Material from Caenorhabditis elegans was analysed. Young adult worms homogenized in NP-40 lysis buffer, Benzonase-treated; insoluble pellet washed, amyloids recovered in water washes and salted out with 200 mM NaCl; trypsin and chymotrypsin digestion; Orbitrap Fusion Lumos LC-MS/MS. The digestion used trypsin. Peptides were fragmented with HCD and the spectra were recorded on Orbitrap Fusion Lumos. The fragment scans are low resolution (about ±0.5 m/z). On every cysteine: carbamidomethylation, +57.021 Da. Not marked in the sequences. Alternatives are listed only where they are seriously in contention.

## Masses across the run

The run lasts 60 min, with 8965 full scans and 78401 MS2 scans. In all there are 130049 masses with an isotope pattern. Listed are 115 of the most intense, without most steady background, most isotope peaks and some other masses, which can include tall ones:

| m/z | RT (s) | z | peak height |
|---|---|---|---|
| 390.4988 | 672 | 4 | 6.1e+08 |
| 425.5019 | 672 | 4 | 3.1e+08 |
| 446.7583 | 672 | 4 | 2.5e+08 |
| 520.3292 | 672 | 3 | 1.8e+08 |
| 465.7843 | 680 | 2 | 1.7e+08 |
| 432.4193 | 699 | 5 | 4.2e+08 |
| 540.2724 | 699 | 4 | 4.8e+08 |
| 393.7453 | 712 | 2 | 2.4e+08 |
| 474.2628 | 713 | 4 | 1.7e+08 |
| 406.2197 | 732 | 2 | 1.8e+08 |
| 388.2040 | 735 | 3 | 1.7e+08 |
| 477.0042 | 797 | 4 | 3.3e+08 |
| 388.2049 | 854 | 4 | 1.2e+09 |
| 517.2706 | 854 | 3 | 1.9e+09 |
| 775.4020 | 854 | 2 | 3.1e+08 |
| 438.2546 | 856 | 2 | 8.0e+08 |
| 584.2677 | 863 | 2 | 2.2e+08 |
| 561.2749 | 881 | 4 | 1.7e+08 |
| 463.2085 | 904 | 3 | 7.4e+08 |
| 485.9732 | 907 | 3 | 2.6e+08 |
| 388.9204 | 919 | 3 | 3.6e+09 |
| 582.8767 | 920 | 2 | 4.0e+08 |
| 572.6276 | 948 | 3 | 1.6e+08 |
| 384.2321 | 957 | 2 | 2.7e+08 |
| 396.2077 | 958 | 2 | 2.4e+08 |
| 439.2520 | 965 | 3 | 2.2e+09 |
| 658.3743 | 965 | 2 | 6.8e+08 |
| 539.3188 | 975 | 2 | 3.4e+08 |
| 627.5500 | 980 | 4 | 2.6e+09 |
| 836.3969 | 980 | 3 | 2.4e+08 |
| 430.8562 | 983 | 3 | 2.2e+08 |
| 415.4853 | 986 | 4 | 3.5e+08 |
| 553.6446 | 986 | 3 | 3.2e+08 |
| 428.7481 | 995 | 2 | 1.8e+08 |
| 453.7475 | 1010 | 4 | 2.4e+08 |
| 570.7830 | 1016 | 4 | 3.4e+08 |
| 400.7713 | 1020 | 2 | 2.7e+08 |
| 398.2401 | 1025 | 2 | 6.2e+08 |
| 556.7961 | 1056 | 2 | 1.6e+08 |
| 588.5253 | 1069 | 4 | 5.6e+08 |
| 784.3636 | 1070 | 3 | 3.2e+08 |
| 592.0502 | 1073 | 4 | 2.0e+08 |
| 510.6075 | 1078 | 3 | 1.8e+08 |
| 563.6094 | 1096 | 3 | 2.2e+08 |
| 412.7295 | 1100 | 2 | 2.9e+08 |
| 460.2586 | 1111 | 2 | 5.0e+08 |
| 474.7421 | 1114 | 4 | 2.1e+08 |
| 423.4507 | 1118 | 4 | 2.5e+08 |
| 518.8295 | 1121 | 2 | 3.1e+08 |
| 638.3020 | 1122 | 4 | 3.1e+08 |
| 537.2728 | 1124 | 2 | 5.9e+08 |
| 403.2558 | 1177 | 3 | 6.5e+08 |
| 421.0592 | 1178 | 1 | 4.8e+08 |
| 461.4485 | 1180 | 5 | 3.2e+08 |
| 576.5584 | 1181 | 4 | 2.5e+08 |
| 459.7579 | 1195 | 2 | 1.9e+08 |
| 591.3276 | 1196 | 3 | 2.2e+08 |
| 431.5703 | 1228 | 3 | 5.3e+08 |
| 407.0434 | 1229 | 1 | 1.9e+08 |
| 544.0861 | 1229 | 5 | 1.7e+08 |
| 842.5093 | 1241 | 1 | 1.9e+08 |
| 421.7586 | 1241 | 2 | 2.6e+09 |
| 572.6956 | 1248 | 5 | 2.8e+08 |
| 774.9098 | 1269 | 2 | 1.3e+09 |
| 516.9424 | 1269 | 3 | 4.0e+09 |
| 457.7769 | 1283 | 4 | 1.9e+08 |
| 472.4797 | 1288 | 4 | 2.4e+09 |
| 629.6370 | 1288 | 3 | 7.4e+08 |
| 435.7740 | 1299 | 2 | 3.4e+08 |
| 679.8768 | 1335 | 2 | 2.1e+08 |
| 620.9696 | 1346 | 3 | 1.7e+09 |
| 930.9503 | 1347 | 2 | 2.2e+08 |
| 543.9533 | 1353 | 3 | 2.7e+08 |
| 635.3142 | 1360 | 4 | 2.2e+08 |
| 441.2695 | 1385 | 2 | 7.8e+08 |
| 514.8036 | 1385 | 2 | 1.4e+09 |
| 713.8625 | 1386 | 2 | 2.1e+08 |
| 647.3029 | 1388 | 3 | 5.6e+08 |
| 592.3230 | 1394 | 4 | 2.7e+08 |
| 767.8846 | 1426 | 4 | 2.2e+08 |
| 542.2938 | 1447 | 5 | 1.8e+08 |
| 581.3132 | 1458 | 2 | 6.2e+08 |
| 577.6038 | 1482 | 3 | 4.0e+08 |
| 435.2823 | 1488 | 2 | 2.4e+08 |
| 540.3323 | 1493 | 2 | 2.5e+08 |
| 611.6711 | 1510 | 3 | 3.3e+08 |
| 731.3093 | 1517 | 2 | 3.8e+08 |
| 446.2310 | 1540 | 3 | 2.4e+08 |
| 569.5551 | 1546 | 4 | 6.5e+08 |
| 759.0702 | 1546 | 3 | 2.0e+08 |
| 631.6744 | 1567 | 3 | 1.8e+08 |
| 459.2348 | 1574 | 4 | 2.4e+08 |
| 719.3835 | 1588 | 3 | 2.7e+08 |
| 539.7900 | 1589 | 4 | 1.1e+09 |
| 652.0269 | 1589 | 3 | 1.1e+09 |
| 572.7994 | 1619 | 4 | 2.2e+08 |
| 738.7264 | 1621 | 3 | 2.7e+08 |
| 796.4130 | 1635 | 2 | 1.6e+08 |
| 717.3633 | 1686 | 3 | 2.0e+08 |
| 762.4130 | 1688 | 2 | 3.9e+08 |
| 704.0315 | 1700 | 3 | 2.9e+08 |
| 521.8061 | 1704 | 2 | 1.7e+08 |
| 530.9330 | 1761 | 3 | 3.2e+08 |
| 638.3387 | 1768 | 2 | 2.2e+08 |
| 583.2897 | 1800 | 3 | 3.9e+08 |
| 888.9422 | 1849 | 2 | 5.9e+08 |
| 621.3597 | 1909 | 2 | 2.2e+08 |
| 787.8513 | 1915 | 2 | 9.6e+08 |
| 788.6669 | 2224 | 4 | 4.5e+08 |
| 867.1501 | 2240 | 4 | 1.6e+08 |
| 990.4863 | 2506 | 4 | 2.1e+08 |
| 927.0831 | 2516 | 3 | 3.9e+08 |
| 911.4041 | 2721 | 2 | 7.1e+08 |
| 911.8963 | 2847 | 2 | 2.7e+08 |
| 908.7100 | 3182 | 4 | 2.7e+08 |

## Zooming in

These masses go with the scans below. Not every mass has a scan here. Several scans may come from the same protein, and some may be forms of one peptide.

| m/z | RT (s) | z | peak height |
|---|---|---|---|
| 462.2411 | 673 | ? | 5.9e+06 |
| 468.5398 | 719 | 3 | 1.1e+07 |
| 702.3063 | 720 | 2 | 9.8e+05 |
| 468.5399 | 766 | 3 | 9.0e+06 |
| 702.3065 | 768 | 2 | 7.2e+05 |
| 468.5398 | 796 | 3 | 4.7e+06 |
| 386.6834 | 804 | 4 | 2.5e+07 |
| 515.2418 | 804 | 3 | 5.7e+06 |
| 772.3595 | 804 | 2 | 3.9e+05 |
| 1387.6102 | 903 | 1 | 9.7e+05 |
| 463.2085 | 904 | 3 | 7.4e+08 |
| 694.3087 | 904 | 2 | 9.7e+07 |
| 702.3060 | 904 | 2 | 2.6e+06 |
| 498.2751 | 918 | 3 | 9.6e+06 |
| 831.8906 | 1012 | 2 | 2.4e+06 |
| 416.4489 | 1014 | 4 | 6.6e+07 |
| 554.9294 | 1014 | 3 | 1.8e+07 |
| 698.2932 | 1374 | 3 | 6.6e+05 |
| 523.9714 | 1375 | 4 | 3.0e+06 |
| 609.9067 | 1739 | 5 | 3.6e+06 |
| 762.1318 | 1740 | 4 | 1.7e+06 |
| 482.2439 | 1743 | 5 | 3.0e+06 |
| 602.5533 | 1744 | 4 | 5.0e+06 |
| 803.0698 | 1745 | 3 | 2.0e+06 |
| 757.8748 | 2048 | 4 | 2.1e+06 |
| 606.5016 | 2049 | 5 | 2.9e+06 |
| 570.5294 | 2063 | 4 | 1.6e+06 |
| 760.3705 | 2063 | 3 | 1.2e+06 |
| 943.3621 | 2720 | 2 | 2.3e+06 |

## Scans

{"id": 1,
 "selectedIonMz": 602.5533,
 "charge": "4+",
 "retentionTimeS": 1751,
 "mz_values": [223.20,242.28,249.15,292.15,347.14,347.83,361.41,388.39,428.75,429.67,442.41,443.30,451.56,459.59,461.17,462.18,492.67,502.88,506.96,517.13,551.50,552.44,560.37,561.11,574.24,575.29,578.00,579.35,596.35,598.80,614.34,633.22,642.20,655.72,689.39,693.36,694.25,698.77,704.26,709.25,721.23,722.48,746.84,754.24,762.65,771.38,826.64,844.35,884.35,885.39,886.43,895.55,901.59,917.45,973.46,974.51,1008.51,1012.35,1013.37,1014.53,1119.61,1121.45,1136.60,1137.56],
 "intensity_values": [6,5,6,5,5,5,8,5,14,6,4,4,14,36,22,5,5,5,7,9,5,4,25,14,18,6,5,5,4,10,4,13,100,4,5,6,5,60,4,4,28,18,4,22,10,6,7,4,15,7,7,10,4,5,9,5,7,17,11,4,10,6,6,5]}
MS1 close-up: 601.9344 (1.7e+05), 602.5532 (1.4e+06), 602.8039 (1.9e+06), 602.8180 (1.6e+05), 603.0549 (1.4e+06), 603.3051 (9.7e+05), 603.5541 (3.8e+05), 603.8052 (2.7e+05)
Interpretation: CYHIFYQIYSDFRPELKK [99%]
Protein: Myosin-4 (unc-54, P02566)
Peaks accounted for: 388.39 -> y3, 459.59 -> y7(2+), 461.17 -> b3, 462.18 -> b3 13C, 517.13 -> y4 or y8(2+), 560.37 -> y9(2+), 574.24 -> b4, 575.29 -> b4 13C, 596.35 -> y5-18, 614.34 -> y5, 642.20 -> y10(2+), 698.77 -> y11(2+), 721.23 -> b5, 762.65 -> y12(2+), 884.35 -> b6, 885.39 -> b6 13C, 1012.35 -> b7, 1013.37 -> b7 13C, 1119.61 -> y9

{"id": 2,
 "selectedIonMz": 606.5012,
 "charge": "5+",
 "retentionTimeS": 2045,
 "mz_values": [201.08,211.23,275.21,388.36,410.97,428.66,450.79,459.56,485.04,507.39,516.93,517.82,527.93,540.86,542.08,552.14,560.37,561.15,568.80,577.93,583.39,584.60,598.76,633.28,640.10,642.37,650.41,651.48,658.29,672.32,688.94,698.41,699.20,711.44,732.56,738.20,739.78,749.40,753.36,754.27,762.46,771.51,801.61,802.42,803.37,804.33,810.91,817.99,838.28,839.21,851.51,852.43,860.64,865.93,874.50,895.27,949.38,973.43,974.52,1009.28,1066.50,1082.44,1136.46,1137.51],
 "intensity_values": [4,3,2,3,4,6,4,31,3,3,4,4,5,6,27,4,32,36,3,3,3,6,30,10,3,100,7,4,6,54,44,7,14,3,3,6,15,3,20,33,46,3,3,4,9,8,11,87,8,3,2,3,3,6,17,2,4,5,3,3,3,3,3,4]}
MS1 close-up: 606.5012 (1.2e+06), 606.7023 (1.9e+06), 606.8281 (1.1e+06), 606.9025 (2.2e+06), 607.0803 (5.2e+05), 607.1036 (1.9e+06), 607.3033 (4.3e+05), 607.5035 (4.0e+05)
Relative to scan 1, the neutral mass is about 621.29 Da heavier. The peaks in common include scan 1's y3, y7(2+), y9(2+) and y12(2+). Moved by the same mass: scan 1's b3 to 1082.44 (b9 here).
Interpretation: (-17.03)-QAPGERCYHIFYQIYSDFRPELKK [98%]
Protein: Myosin-4 (unc-54, P02566)
Peaks accounted for: 275.21 -> y2, 388.36 -> y3, 459.56 -> y7(2+), 542.08 -> b9(2+), 560.37 -> y9(2+), 598.76 -> b10(2+), 753.36 -> b12(2+) or y12-18(2+), 762.46 -> y12(2+), 803.37 -> y18(3+), 838.28 -> b20(3+), 1082.44 -> b9

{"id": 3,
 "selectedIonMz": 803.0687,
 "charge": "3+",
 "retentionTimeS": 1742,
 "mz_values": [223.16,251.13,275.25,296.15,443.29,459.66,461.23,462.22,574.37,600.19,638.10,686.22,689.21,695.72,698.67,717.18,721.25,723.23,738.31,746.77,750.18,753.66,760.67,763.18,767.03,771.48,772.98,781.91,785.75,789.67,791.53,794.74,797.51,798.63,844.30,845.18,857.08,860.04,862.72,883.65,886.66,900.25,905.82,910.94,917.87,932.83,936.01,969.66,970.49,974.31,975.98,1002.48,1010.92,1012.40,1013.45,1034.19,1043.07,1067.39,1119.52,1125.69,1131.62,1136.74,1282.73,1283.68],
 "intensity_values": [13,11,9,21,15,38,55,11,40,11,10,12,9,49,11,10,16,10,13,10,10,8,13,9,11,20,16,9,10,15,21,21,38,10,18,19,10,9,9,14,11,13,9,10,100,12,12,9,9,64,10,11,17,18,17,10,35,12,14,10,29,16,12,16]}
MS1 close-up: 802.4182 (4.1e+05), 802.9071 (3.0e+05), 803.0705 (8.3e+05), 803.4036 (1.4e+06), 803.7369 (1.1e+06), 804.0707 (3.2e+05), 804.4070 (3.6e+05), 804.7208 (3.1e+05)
Same neutral mass as scan 1, at another charge and at about the same time. Shared peaks include scan 1's b3, b4, b5, b7, y7(2+), y9 and y11(2+).
Interpretation: CYHIFYQIYSDFRPELKK [99%]
Protein: Myosin-4 (unc-54, P02566)
Peaks accounted for: 275.25 -> y2, 296.15 -> a2, 459.66 -> y7(2+), 461.23 -> b3, 462.22 -> b3 13C, 574.37 -> b4, 695.72 -> y16(3+), 698.67 -> y11(2+), 721.25 -> b5, 797.51 -> prec-18(3+), 844.30 -> y13(2+), 917.87 -> y14(2+), 974.31 -> y15(2+), 1010.92 -> b15(2+), 1012.40 -> b7, 1067.39 -> b16(2+), 1119.52 -> y9, 1125.69 -> b8, 1282.73 -> y10

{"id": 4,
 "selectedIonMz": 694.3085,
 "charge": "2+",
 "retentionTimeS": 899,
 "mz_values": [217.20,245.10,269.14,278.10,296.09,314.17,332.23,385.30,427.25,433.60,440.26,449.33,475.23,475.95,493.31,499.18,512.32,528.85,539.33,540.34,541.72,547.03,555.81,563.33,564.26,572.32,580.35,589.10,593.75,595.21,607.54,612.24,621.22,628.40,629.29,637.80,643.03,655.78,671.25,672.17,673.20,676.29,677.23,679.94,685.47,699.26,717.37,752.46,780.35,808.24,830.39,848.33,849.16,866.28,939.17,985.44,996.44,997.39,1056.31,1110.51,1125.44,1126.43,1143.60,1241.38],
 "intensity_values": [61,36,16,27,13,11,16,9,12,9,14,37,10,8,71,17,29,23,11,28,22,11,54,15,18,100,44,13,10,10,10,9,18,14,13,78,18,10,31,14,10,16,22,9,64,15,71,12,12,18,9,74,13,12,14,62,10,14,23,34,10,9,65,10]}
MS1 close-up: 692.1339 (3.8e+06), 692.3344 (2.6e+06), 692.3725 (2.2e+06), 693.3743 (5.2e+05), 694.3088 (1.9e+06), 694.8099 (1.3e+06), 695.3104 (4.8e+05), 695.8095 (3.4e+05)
Interpretation: LMSAHMHMGNMK [99%]
Protein: Myosin-4 (unc-54, P02566) (or a close relative)
Peaks accounted for: 217.20 -> a2, 245.10 -> b2, 278.10 -> y2, 314.17 -> b3-18, 332.23 -> b3, 385.30 -> b4-18, 449.33 -> y4, 493.31 -> y8(2+), 512.32 -> a5, 528.85 -> y9(2+), 540.34 -> b5, 555.81 -> b10(2+), 563.33 -> y5-17 or y10-18(2+), 572.32 -> y10(2+), 580.35 -> y5, 637.80 -> y11(2+), 671.25 -> b6, 672.17 -> b6 13C, 685.47 -> prec-18(2+), 717.37 -> y6, 808.24 -> b7, 848.33 -> y7, 849.16 -> y7 13C, 985.44 -> y8, 996.44 -> b9, 1056.31 -> y9, 1110.51 -> b10, 1125.44 -> y10-18, 1126.43 -> y10-18 13C, 1143.60 -> y10, 1241.38 -> b11

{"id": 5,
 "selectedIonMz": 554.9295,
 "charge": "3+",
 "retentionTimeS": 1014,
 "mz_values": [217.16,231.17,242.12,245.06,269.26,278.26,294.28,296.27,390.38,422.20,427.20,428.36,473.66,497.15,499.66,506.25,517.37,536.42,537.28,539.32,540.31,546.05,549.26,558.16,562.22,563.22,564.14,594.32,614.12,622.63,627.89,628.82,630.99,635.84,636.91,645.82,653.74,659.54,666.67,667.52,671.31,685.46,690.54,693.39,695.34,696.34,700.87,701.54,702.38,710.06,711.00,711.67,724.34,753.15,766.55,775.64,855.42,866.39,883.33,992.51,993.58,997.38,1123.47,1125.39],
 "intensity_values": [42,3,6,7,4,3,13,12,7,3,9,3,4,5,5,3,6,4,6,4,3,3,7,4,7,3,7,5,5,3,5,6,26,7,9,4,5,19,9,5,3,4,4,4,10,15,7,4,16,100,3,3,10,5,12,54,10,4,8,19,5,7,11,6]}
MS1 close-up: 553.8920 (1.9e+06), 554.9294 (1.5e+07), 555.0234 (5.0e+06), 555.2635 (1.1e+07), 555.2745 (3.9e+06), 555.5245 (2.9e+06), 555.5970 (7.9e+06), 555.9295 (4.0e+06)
Against scan 4, the neutral mass is about 275.16 Da heavier. Shared peaks include that scan's b2 and b6. Shifted by that mass, divided by the ion's charge: that scan's y4 to 724.34 (y6 here), y5 to 855.42 (y7 here), y6 to 992.51 (y8 here), y7 to 1123.47 (y9 here), y8(2+) to 630.99 (y10(2+) here).
Interpretation: LMSAHMHMGNMKFK [99%]
Protein: Myosin-4 (unc-54, P02566) (or a close relative)
Peaks accounted for: 217.16 -> a2, 245.06 -> b2, 294.28 -> y2, 422.20 -> y3, 562.22 -> y9(2+), 630.99 -> y10(2+), 666.67 -> y11(2+), 671.31 -> b6, 685.46 -> b12(2+), 710.06 -> y12(2+), 724.34 -> y6, 766.55 -> y13-18(2+), 775.64 -> y13(2+), 855.42 -> y7, 992.51 -> y8, 993.58 -> y8 13C, 1123.47 -> y9

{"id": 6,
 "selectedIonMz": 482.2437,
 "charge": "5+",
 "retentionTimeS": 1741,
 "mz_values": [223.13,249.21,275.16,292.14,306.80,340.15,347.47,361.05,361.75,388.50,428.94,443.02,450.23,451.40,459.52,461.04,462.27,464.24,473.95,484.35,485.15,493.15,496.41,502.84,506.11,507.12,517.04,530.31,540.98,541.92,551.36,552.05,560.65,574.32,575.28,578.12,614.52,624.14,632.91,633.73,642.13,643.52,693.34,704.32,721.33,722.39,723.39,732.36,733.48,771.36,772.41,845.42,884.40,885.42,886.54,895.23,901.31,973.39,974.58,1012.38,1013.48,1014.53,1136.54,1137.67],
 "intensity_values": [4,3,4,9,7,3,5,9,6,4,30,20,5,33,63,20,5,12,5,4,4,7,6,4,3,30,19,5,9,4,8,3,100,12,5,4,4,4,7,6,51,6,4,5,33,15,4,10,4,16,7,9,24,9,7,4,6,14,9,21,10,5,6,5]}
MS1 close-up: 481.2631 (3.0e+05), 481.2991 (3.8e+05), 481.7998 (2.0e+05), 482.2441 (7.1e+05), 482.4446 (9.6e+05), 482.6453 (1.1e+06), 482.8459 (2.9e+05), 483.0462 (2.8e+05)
Same neutral mass as scan 1, in a different charge state and at about the same time. The peaks in common include that scan's b4, b5, b6, b7, y5, y7(2+), y9(2+) and y10(2+).
Interpretation: CYHIFYQIYSDFRPELKK [99%]
Protein: Myosin-4 (unc-54, P02566)
Peaks accounted for: 275.16 -> y2, 361.05 -> b5(2+), 443.02 -> b6(2+) or b3-18, 459.52 -> y7(2+), 461.04 -> b3, 507.12 -> b7(2+), 517.04 -> y8(2+) or y4, 551.36 -> y9-18(2+), 560.65 -> y9(2+), 574.32 -> b4, 575.28 -> b4 13C, 614.52 -> y5, 642.13 -> y10(2+), 721.33 -> b5, 722.39 -> b5 13C, 884.40 -> b6, 885.42 -> b6 13C, 1012.38 -> b7, 1013.48 -> b7 13C

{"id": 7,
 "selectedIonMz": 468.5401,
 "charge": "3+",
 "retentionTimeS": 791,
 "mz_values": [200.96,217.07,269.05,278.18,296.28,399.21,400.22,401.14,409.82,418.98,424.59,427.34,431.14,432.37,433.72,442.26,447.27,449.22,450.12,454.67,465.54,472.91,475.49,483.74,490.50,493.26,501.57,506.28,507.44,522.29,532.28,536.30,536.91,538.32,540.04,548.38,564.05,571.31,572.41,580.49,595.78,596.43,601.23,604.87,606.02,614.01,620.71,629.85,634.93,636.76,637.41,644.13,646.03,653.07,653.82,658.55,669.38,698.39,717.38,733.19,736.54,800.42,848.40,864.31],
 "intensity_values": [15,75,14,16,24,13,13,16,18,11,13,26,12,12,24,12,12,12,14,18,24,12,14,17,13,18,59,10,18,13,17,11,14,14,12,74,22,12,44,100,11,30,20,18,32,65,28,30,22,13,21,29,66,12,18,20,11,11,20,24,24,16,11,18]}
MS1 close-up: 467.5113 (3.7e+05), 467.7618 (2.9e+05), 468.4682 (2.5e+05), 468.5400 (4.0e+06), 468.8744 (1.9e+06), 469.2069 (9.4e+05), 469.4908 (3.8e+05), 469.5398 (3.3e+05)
Compared with scan 4, the neutral mass is about 16.00 Da heavier. Recurring here: that scan's y2, y4, y5, y6, y7, y8(2+) and y10(2+). Moved by the same mass, divided by the ion's charge: that scan's y11(2+) to 646.03.
Interpretation: LM(+15.99)SAHMHMGNMK [70%]; LMSAHMHM(+15.99)GNMK [20%]
The peaks do not settle the modification site.
Protein: Myosin-4 (unc-54, P02566) (or a close relative)
Peaks accounted for, assuming the first: 278.18 -> y2, 401.14 -> b4-18, 424.59 -> y7(2+), 431.14 -> y11(3+) or y4-18, 449.22 -> y4, 493.26 -> y8(2+), 572.41 -> y10(2+), 580.49 -> y5, 646.03 -> y11(2+), 717.38 -> y6, 848.40 -> y7

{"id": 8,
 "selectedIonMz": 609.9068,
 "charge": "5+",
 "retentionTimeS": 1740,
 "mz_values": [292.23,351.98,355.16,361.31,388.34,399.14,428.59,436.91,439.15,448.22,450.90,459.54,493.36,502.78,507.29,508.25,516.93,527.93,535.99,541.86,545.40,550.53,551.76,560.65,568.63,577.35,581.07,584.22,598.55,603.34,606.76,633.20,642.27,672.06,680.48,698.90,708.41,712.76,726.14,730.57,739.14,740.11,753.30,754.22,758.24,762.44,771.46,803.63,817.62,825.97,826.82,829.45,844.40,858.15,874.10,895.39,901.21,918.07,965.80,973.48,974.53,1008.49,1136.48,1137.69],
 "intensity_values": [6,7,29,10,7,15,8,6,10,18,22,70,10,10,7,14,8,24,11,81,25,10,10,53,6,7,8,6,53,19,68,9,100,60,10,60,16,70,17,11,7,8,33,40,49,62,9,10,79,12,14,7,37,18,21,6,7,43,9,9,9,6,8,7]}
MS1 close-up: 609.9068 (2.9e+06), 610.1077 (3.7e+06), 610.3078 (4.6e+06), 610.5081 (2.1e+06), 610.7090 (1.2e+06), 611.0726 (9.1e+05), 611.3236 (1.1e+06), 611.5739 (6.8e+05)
Compared with scan 2, this peptide measures about 17.03 Da heavier. Shared peaks include that scan's y3, y7(2+) and y9(2+). Moved by the same mass, divided by the ion's charge: that scan's b9(2+) to 550.53.
Interpretation: QAPGERCYHIFYQIYSDFRPELKK [90%]
Protein: Myosin-4 (unc-54, P02566)
Peaks accounted for: 388.34 -> y3, 459.54 -> y7(2+), 516.93 -> y8(2+), 550.53 -> b9(2+), 560.65 -> y9(2+), 672.06 -> b16(3+), 680.48 -> b11(2+), 825.97 -> b13(2+), 844.40 -> y13(2+)

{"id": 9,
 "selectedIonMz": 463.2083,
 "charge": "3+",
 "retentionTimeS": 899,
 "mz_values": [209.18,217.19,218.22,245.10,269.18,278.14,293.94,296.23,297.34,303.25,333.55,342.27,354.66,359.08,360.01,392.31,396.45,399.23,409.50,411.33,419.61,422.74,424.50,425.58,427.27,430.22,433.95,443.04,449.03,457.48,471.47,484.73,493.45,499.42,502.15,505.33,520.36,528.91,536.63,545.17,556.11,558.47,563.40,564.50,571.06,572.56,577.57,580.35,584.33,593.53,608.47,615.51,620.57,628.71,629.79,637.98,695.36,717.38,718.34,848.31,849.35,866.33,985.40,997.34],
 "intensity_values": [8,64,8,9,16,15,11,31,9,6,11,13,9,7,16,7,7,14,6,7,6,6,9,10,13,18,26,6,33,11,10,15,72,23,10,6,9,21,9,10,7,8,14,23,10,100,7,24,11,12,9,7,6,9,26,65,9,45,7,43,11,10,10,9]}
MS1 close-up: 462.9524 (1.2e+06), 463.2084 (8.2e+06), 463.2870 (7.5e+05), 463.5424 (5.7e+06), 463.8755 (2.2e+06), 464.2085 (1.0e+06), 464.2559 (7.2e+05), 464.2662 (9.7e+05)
Same neutral mass as scan 4, in a different charge state and at about the same time. Recurring here: scan 4's y5, y6, y7, y8, y8(2+), y9(2+), y10(2+) and y11(2+).
Interpretation: LMSAHMHMGNMK [99%]
Protein: Myosin-4 (unc-54, P02566) (or a close relative)
Peaks accounted for: 217.19 -> a2, 245.10 -> b2, 278.14 -> y2, 359.08 -> y6(2+), 392.31 -> y3, 449.03 -> y4, 457.48 -> prec-18(3+), 493.45 -> y8(2+), 528.91 -> y9(2+), 556.11 -> b10(2+), 572.56 -> y10(2+), 580.35 -> y5, 637.98 -> y11(2+), 717.38 -> y6, 718.34 -> y6 13C, 848.31 -> y7, 849.35 -> y7 13C, 985.40 -> y8

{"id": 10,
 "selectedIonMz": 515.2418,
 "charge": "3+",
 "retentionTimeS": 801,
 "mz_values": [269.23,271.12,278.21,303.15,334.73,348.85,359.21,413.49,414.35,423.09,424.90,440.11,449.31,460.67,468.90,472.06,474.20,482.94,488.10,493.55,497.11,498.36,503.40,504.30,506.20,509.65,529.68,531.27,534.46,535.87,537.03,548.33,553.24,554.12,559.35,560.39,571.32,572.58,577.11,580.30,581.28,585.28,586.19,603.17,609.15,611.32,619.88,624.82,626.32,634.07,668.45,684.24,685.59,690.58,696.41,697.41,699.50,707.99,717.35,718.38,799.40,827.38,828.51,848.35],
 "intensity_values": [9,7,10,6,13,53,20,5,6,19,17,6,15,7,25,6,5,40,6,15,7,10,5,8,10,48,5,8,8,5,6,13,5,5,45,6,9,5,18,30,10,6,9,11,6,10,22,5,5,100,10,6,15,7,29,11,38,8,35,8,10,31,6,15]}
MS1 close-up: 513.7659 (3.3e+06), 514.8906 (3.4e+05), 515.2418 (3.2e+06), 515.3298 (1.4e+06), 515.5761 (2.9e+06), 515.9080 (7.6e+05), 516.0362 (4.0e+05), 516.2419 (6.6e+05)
Against scan 9, this peptide measures about 156.10 Da heavier. The peaks in common include scan 9's y2, y4, y5, y6, y6(2+), y7 and y8(2+). Shifted by that mass, divided by the ion's charge: scan 9's b10(2+) to 634.07 (b11(2+) here).
Interpretation: RLMSAHMHMGNMK [99%]
Protein: Myosin-4 (unc-54, P02566) (or a close relative)
Peaks accounted for: 278.21 -> y2, 348.85 -> b6(2+), 359.21 -> y6(2+), 414.35 -> b7(2+), 424.90 -> y7(2+), 449.31 -> y4, 482.94 -> b8(2+), 493.55 -> y8(2+), 509.65 -> prec-18(3+), 548.33 -> b9(2+), 559.35 -> b5, 560.39 -> b5 13C, 577.11 -> b10(2+), 580.30 -> y5, 581.28 -> y5 13C, 634.07 -> b11(2+), 696.41 -> b6, 697.41 -> b6 13C, 699.50 -> b12(2+), 717.35 -> y6, 718.38 -> y6 13C, 827.38 -> b7, 828.51 -> b7 13C, 848.35 -> y7

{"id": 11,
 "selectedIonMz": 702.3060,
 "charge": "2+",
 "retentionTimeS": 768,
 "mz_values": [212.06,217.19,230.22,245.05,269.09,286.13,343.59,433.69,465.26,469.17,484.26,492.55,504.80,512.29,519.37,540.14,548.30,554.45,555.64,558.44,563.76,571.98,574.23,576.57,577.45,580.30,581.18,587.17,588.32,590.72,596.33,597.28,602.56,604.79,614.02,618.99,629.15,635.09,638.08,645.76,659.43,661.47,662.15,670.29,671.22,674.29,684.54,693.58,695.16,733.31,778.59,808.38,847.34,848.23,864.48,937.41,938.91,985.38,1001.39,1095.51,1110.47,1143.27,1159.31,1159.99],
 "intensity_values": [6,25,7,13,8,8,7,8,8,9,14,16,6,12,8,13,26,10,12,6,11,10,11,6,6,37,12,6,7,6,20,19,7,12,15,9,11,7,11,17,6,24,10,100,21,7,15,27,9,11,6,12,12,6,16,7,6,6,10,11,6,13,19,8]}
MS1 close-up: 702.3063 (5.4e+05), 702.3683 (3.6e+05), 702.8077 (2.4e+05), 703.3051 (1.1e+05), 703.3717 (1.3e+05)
Relative to scan 9, this peptide measures about 15.99 Da heavier. Recurring here: that scan's b2. Moved by the same mass: that scan's y4 to 465.26, y5 to 596.33, y6 to 733.31, y7 to 864.48, y8 to 1001.39.
Interpretation: LMSAHMHMGNM(+15.99)K [95%]
Protein: Myosin-4 (unc-54, P02566) (or a close relative)
Peaks accounted for: 217.19 -> a2, 245.05 -> b2, 465.26 -> y4, 512.29 -> a5, 540.14 -> b5, 580.30 -> y10(2+), 596.33 -> y5, 645.76 -> y11(2+), 733.31 -> y6, 808.38 -> b7, 847.34 -> y7-17, 848.23 -> y7-17 13C, 864.48 -> y7, 1001.39 -> y8, 1110.47 -> b10, 1159.31 -> y10

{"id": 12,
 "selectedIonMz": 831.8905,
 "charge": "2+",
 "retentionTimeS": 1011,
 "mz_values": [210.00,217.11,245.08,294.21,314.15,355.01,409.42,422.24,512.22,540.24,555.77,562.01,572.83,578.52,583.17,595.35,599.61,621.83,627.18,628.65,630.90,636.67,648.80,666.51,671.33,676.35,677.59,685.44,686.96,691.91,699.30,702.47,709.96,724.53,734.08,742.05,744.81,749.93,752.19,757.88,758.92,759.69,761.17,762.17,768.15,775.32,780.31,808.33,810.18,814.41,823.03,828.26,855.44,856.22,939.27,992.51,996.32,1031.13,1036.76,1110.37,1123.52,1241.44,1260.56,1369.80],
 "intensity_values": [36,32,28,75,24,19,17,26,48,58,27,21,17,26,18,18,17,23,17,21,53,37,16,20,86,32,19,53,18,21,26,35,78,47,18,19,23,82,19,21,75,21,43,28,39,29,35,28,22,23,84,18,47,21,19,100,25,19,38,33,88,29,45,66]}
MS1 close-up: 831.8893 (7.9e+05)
Same neutral mass as scan 5, in a different charge state and at about the same time. Shared peaks include scan 5's y6, y7, y8, y9, y10(2+), y11(2+), y12(2+) and y13(2+).
Interpretation: LMSAHMHMGNMKFK [99%]
Protein: Myosin-4 (unc-54, P02566) (or a close relative)
Peaks accounted for: 217.11 -> a2, 245.08 -> b2, 294.21 -> y2, 314.15 -> b3-18, 422.24 -> y3, 540.24 -> b5, 555.77 -> b10(2+), 630.90 -> y10(2+), 666.51 -> y11(2+), 671.33 -> b6, 685.44 -> b12(2+), 709.96 -> y12(2+), 724.53 -> y6, 758.92 -> b13(2+), 775.32 -> y13(2+), 808.33 -> b7, 823.03 -> prec-18(2+), 855.44 -> y7, 992.51 -> y8, 996.32 -> b9, 1110.37 -> b10, 1123.52 -> y9, 1241.44 -> b11, 1260.56 -> y10

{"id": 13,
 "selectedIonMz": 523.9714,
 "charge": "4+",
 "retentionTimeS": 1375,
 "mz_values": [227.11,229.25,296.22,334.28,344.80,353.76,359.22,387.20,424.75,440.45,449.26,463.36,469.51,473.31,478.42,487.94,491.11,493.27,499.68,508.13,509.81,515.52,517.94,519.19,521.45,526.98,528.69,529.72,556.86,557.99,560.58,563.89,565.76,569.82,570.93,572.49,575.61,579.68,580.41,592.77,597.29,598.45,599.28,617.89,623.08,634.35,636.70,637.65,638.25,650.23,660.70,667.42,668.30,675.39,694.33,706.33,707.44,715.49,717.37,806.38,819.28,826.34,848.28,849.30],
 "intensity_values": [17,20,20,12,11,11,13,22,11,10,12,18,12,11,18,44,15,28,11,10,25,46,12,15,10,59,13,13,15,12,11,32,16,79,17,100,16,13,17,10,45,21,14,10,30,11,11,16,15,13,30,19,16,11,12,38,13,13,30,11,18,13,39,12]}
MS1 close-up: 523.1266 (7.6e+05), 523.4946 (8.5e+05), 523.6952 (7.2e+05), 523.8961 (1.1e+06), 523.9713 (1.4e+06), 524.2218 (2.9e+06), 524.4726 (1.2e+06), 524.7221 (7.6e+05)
Relative to scan 10, this peptide measures about 549.15 Da heavier. The peaks in common include that scan's y4, y5, y6, y7 and y8(2+).
Interpretation: (-17.03)-QDCYRLMSAHMHMGNMK [99%]
Protein: Myosin-4 (unc-54, P02566)
Peaks accounted for: 227.11 -> b2, 353.76 -> b5(2+), 359.22 -> a3 or y6(2+), 387.20 -> b3, 449.26 -> y4, 493.27 -> y8(2+), 515.52 -> y13(3+), 528.69 -> y9(2+), 569.82 -> y14(3+), 572.49 -> y10(2+), 580.41 -> y5, 623.08 -> y15(3+) or b10(2+), 694.33 -> y12(2+), 706.33 -> b5, 707.44 -> b5 13C, 717.37 -> y6, 819.28 -> b6, 848.28 -> y7, 849.30 -> y7 13C

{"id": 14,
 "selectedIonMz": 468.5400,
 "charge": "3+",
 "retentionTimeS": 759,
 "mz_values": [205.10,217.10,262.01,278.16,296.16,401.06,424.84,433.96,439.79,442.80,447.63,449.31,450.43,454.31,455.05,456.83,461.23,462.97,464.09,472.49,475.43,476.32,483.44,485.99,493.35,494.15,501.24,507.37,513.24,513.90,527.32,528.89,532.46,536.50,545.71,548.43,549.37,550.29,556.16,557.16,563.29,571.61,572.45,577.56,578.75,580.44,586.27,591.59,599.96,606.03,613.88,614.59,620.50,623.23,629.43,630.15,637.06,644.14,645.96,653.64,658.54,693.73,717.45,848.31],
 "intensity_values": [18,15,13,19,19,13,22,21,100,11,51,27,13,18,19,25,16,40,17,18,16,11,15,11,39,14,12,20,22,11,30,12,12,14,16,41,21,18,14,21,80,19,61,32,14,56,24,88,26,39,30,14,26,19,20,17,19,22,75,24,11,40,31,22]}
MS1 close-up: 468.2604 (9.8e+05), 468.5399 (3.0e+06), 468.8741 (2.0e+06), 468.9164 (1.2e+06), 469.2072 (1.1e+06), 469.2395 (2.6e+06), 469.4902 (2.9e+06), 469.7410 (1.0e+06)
Relative to scan 9, this peptide measures about 16.00 Da heavier. Recurring here: scan 9's y2, y4, y5, y6, y7, y8(2+), y9(2+) and y10(2+). Shifted by that mass, divided by the ion's charge: scan 9's y11(2+) to 645.96.
Interpretation: LM(+15.99)SAHMHMGNMK [99%]
Protein: Myosin-4 (unc-54, P02566) (or a close relative)
Peaks accounted for: 278.16 -> y2, 424.84 -> y7(2+), 449.31 -> y4, 462.97 -> prec-18(3+), 493.35 -> y8(2+), 528.89 -> y9(2+), 572.45 -> y10(2+), 580.44 -> y5, 629.43 -> b11(2+), 645.96 -> y11(2+), 717.45 -> y6, 848.31 -> y7

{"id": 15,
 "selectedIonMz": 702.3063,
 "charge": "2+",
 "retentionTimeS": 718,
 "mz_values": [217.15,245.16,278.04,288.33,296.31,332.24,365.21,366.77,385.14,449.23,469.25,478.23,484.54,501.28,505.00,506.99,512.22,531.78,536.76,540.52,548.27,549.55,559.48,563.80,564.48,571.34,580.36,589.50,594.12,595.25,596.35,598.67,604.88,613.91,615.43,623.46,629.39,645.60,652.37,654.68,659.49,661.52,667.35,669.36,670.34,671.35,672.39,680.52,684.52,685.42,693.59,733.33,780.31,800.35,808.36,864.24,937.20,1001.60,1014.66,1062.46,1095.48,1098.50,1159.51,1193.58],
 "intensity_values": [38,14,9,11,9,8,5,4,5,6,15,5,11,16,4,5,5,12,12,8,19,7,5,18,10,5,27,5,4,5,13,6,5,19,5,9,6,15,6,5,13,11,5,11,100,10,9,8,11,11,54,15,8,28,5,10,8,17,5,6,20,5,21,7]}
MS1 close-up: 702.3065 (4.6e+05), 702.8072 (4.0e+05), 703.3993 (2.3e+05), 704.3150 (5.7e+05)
The same precursor as scan 11. A modification may sit on another residue here, which would move the fragments between the two sites. The peaks in common include that scan's b2, b7, y5, y6, y7, y10 and y10(2+).
Interpretation: LMSAHMHM(+15.99)GNMK [99%]
Protein: Myosin-4 (unc-54, P02566) (or a close relative)
Peaks accounted for: 217.15 -> a2, 245.16 -> b2, 278.04 -> y2, 332.24 -> b3, 385.14 -> b4-18, 449.23 -> y4, 478.23 -> b8(2+), 501.28 -> y8(2+), 512.22 -> a5, 536.76 -> y9(2+), 563.80 -> b10(2+), 580.36 -> y10(2+), 596.35 -> y5, 671.35 -> b6, 693.59 -> prec-18(2+), 733.33 -> y6, 780.31 -> a7, 808.36 -> b7, 864.24 -> y7, 1098.50 -> a10, 1159.51 -> y10

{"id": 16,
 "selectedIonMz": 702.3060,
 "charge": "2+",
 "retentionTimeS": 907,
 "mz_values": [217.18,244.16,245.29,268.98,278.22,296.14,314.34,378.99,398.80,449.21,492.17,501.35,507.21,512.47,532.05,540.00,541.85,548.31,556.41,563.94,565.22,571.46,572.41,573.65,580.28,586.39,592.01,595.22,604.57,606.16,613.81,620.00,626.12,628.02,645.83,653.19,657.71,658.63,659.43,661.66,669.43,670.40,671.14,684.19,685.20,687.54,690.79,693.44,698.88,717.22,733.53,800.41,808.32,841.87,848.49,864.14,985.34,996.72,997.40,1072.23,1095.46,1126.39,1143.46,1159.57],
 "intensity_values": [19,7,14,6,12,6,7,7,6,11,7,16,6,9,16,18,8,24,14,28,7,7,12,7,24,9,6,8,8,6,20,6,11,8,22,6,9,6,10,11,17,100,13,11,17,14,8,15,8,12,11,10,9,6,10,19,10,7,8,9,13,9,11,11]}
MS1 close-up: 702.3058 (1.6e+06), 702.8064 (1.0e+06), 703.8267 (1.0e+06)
Same precursor as scan 11, but 2 min later. A modification may sit on another residue here, which would move the fragments between the two sites. Shared peaks include that scan's b2, b5, b7, y7, y10, y10(2+) and y11(2+).
Interpretation: LMSAHMHM(+15.99)GNMK [65%]; LM(+15.99)SAHMHMGNMK [25%]; LMSAHM(+15.99)HMGNMK [10%]
The peaks do not settle the modification site.
Protein: Myosin-4 (unc-54, P02566) (or a close relative)
Peaks accounted for, assuming the first: 217.18 -> a2, 245.29 -> b2, 278.22 -> y2, 449.21 -> y4, 501.35 -> y8(2+), 540.00 -> b5, 563.94 -> b10(2+), 580.28 -> y10(2+), 645.83 -> y11(2+), 653.19 -> b6-18, 671.14 -> b6, 693.44 -> prec-18(2+), 808.32 -> b7, 864.14 -> y7, 1072.23 -> y9, 1126.39 -> b10, 1159.57 -> y10

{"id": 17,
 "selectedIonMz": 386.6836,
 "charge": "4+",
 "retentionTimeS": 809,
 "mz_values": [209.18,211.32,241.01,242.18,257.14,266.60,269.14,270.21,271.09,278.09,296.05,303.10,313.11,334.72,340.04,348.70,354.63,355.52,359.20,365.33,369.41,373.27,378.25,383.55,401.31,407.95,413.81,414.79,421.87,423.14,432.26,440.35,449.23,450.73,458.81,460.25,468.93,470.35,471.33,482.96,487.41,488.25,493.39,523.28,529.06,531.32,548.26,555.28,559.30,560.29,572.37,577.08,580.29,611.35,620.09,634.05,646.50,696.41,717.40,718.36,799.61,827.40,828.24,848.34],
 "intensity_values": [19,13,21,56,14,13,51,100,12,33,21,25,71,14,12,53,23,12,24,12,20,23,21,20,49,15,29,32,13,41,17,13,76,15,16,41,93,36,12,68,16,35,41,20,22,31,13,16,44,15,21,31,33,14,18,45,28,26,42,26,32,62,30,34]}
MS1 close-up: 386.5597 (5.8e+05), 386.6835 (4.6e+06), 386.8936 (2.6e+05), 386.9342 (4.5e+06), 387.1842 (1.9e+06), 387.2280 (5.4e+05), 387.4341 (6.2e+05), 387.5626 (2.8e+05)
Same neutral mass as scan 10, in a different charge state and at about the same time. The peaks in common include scan 10's b11(2+), y2, y4, y5, y6, y6(2+), y7 and y8(2+).
Interpretation: RLMSAHMHMGNMK [99%]
Protein: Myosin-4 (unc-54, P02566) (or a close relative)
Peaks accounted for: 242.18 -> a2, 270.21 -> b2, 278.09 -> y2, 348.70 -> b6(2+), 359.20 -> y6(2+), 373.27 -> a3, 401.31 -> b3, 423.14 -> b11(3+), 449.23 -> y4, 482.96 -> b8(2+), 488.25 -> b4, 493.39 -> y8(2+), 529.06 -> y9(2+), 548.26 -> b9(2+), 559.30 -> b5, 560.29 -> b5 13C, 572.37 -> y10(2+), 577.08 -> b10(2+), 580.29 -> y5, 634.05 -> b11(2+), 696.41 -> b6, 717.40 -> y6, 827.40 -> b7, 828.24 -> b7 13C, 848.34 -> y7

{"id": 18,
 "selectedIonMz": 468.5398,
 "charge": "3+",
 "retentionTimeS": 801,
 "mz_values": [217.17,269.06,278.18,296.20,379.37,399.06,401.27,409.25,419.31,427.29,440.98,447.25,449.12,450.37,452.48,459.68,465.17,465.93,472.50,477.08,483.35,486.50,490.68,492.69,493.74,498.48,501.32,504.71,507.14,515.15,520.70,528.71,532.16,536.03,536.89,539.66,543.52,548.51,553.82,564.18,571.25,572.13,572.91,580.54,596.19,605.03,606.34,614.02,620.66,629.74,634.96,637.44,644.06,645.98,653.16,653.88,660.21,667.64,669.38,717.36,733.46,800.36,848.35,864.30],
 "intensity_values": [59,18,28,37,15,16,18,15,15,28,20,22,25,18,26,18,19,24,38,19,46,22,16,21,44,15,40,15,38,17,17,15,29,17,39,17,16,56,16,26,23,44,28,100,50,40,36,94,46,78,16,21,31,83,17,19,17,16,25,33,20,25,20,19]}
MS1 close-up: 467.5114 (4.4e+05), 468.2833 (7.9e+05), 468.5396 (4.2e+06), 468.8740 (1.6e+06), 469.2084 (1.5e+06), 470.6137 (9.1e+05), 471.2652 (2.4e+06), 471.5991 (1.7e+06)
The same neutral mass as scan 11, in a different charge state. A modification may sit on another residue here, which would move the fragments between the two sites. The peaks in common include that scan's y5, y6, y7, y10(2+) and y11(2+).
Interpretation: LMSAHMHM(+15.99)GNMK [55%]; LMSAHMHMGNM(+15.99)K [35%]; LM(+15.99)SAHMHMGNMK [5%]
The peaks do not settle the modification site.
Protein: Myosin-4 (unc-54, P02566) (or a close relative)
Peaks accounted for, assuming the first: 217.17 -> a2, 278.18 -> y2, 449.12 -> y4, 501.32 -> y8(2+), 507.14 -> b9(2+), 536.89 -> y9(2+), 580.54 -> y10(2+), 596.19 -> y5, 629.74 -> b11(2+), 645.98 -> y11(2+), 733.46 -> y6, 864.30 -> y7

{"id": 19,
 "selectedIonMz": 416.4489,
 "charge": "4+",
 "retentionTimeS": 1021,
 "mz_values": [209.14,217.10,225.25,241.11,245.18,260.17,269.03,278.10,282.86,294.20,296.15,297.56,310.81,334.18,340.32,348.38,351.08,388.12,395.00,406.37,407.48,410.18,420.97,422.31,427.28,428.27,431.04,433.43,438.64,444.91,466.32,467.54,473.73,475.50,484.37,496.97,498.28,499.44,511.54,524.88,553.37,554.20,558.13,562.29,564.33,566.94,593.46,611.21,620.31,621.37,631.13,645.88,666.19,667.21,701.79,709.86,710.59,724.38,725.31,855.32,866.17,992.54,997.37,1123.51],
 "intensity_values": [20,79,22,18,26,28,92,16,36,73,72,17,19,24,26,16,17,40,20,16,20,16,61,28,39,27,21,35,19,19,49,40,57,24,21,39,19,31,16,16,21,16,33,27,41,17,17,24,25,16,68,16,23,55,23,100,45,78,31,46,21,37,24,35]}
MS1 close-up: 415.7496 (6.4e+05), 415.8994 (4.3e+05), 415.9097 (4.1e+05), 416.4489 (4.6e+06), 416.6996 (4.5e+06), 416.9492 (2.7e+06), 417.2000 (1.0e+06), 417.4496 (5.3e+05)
Same neutral mass as scan 12, in a different charge state and at about the same time. Shared peaks include that scan's y3, y6, y7, y8, y9, y10(2+), y11(2+) and y12(2+).
Interpretation: LMSAHMHMGNMKFK [99%]
Protein: Myosin-4 (unc-54, P02566) (or a close relative)
Peaks accounted for: 217.10 -> a2, 245.18 -> b2, 294.20 -> y2, 334.18 -> y5(2+), 420.97 -> y10(3+), 422.31 -> y3, 473.73 -> y12(3+), 496.97 -> y8(2+), 553.37 -> y4, 562.29 -> y9(2+), 631.13 -> y10(2+), 666.19 -> y11(2+), 667.21 -> y5, 709.86 -> y12(2+), 724.38 -> y6, 725.31 -> y6 13C, 855.32 -> y7, 992.54 -> y8, 1123.51 -> y9

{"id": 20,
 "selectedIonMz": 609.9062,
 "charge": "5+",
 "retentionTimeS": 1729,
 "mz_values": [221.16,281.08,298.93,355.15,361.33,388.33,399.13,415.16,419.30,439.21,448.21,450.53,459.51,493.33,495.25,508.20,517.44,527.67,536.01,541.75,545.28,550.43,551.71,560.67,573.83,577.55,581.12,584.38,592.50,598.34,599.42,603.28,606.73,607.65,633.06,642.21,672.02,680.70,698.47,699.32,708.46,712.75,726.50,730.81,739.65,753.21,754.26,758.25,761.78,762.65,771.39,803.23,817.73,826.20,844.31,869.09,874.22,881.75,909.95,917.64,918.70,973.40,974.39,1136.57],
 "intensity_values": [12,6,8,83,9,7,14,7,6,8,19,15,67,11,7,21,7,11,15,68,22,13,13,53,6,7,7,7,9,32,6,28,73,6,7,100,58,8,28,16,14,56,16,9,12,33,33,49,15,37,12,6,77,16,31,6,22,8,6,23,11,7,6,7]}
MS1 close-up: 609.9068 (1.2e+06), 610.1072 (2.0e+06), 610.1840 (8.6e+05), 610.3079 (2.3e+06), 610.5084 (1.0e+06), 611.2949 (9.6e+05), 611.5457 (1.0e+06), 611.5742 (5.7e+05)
The same precursor as scan 8 and at about the same time. Recurring here: scan 8's b9(2+), b13(2+), b16(3+), y3, y7(2+) and y13(2+).
Interpretation: QAPGERCYHIFYQIYSDFRPELKK [98%]
Protein: Myosin-4 (unc-54, P02566)
Peaks accounted for: 388.33 -> y3, 459.51 -> y7(2+), 517.44 -> y4, 550.43 -> b9(2+), 672.02 -> b16(3+), 698.47 -> y11(2+), 761.78 -> b12(2+), 762.65 -> y12(2+), 771.39 -> a7, 803.23 -> y18(3+), 826.20 -> b13(2+), 844.31 -> y13(2+), 917.64 -> y7 or y14(2+), 973.40 -> y23(3+)

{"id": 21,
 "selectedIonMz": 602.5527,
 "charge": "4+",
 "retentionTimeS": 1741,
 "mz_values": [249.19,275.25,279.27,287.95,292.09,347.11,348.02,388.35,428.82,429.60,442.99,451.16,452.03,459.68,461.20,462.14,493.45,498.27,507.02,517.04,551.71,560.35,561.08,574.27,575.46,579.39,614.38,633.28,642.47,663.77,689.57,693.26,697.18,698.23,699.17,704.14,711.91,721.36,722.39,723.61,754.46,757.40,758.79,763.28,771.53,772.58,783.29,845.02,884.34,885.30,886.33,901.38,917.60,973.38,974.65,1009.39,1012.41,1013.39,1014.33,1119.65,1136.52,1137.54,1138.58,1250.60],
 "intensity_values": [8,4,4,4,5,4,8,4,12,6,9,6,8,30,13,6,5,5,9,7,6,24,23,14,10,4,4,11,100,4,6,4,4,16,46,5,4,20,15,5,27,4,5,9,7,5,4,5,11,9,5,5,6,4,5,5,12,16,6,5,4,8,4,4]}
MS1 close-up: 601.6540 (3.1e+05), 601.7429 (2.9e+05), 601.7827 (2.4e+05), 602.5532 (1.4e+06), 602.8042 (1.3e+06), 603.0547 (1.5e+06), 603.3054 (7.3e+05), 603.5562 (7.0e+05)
The same neutral mass as scan 6, at another charge and at about the same time. Shared peaks include scan 6's b4, b5, b6, b7, b7(2+), y2, y5 and y9(2+).
Interpretation: CYHIFYQIYSDFRPELKK [99%]
Protein: Myosin-4 (unc-54, P02566)
Peaks accounted for: 275.25 -> y2, 388.35 -> y3, 442.99 -> b6(2+), 461.20 -> b3, 507.02 -> b7(2+), 560.35 -> y9(2+), 574.27 -> b4, 614.38 -> y5, 698.23 -> y11(2+), 721.36 -> b5, 884.34 -> b6, 1012.41 -> b7, 1119.65 -> y9

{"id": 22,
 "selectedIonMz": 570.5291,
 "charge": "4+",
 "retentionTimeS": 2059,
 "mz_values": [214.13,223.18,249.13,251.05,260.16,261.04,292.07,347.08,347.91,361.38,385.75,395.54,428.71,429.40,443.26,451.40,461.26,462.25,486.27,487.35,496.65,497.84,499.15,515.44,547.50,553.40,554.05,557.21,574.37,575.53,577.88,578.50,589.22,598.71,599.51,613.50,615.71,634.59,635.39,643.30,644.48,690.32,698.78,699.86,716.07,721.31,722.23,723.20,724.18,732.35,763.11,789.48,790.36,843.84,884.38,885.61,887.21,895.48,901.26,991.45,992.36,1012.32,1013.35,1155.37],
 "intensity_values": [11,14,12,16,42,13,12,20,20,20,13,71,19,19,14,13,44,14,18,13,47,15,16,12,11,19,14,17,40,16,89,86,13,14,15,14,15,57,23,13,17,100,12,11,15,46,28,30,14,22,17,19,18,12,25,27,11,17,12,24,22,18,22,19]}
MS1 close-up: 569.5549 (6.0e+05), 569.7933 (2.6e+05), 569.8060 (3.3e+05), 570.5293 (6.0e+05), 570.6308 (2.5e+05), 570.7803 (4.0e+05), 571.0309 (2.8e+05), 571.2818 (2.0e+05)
Compared with scan 21, this peptide measures about 128.09 Da lighter. Recurring here: that scan's b3, b4, b5, b6 and b7. Moved by the same mass, divided by the ion's charge: that scan's y3 to 260.16 (y2 here), y5 to 486.27 (y4 here), y9 to 991.45 (y8 here), y9(2+) to 496.65 (y8(2+) here), y11(2+) to 634.59 (y10(2+) here).
Interpretation: CYHIFYQIYSDFRPELK [99%]
Protein: Myosin-4 (unc-54, P02566)
Peaks accounted for: 260.16 -> y2, 361.38 -> b5(2+), 385.75 -> y9(3+), 395.54 -> y6(2+), 461.26 -> b3, 462.25 -> b3 13C, 486.27 -> y4, 496.65 -> y8(2+), 574.37 -> b4, 575.53 -> b4 13C, 577.88 -> y9(2+), 634.59 -> y10(2+), 698.78 -> y11(2+), 721.31 -> b5, 722.23 -> b5 13C, 789.48 -> y6, 884.38 -> b6, 991.45 -> y8, 1012.32 -> b7

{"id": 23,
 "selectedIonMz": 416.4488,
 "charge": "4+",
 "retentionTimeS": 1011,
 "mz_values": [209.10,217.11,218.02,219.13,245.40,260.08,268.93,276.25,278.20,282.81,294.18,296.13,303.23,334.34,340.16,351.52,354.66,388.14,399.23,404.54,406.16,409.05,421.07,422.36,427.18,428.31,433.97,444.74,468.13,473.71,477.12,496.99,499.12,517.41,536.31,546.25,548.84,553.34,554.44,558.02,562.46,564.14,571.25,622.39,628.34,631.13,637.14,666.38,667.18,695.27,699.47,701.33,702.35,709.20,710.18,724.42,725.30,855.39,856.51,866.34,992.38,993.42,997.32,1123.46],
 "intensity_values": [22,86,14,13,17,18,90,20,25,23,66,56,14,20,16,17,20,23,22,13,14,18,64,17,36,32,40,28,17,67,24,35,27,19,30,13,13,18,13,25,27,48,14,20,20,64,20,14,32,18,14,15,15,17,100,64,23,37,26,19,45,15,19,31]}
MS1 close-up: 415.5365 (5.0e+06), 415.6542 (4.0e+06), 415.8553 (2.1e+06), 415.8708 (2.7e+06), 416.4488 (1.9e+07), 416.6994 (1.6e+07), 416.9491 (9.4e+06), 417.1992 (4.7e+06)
The same neutral mass as scan 12, at another charge and at about the same time. The peaks in common include that scan's y3, y6, y7, y8, y9, y10(2+), y11(2+) and y12(2+).
Interpretation: LMSAHMHMGNMKFK [99%]
Protein: Myosin-4 (unc-54, P02566) (or a close relative)
Peaks accounted for: 217.11 -> a2, 294.18 -> y2, 334.34 -> y5(2+), 404.54 -> b7(2+), 421.07 -> y10(3+), 422.36 -> y3, 473.71 -> y12(3+), 496.99 -> y8(2+), 553.34 -> y4, 562.46 -> y9(2+), 631.13 -> y10(2+), 666.38 -> y11(2+), 667.18 -> y5, 710.18 -> y12(2+), 724.42 -> y6, 725.30 -> y6 13C, 855.39 -> y7, 992.38 -> y8, 993.42 -> y8 13C, 1123.46 -> y9

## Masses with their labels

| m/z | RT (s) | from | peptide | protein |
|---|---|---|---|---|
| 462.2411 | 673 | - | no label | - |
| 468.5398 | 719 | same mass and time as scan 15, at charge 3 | LMSAHMHM(+15.99)GNMK | unc-54 (or a close relative) |
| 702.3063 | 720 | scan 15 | LMSAHMHM(+15.99)GNMK | unc-54 (or a close relative) |
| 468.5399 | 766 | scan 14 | LM(+15.99)SAHMHMGNMK | unc-54 (or a close relative) |
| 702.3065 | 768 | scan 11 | LMSAHMHMGNM(+15.99)K | unc-54 (or a close relative) |
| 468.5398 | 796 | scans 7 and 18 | LM(+15.99)SAHMHMGNMK (site uncertain) | unc-54 (or a close relative) |
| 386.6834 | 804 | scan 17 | RLMSAHMHMGNMK | unc-54 (or a close relative) |
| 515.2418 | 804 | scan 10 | RLMSAHMHMGNMK | unc-54 (or a close relative) |
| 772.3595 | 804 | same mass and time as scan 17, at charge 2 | RLMSAHMHMGNMK | unc-54 (or a close relative) |
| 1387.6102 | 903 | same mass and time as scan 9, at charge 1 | LMSAHMHMGNMK | unc-54 (or a close relative) |
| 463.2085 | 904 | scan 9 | LMSAHMHMGNMK | unc-54 (or a close relative) |
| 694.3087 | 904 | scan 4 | LMSAHMHMGNMK | unc-54 (or a close relative) |
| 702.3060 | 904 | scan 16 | LMSAHMHM(+15.99)GNMK (site uncertain) | unc-54 (or a close relative) |
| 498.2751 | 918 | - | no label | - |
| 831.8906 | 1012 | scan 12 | LMSAHMHMGNMKFK | unc-54 (or a close relative) |
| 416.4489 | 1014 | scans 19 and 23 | LMSAHMHMGNMKFK | unc-54 (or a close relative) |
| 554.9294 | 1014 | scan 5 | LMSAHMHMGNMKFK | unc-54 (or a close relative) |
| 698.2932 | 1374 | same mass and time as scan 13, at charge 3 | (-17.03)-QDCYRLMSAHMHMGNMK | unc-54 |
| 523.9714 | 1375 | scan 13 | (-17.03)-QDCYRLMSAHMHMGNMK | unc-54 |
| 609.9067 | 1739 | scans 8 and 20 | QAPGERCYHIFYQIYSDFRPELKK | unc-54 |
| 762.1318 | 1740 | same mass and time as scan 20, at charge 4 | QAPGERCYHIFYQIYSDFRPELKK | unc-54 |
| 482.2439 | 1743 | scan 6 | CYHIFYQIYSDFRPELKK | unc-54 |
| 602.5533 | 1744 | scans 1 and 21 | CYHIFYQIYSDFRPELKK | unc-54 |
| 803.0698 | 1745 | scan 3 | CYHIFYQIYSDFRPELKK | unc-54 |
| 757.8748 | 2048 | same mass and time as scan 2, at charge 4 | (-17.03)-QAPGERCYHIFYQIYSDFRPELKK | unc-54 |
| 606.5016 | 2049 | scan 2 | (-17.03)-QAPGERCYHIFYQIYSDFRPELKK | unc-54 |
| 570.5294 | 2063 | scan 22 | CYHIFYQIYSDFRPELK | unc-54 |
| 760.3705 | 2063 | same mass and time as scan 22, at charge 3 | CYHIFYQIYSDFRPELK | unc-54 |
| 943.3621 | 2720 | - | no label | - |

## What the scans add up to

- Scans 1, 2, 3, 4, 5, 6, 7, 8, 9, 10, 11, 12, 13, 14, 15, 16, 17, 18, 19, 20, 21, 22 and 23: 7 peptides of Myosin-4 (unc-54, P02566). These scans cover residues 274-297 and 345-363 of its 1963 residues. 3 of the peptides could also come from a close relative.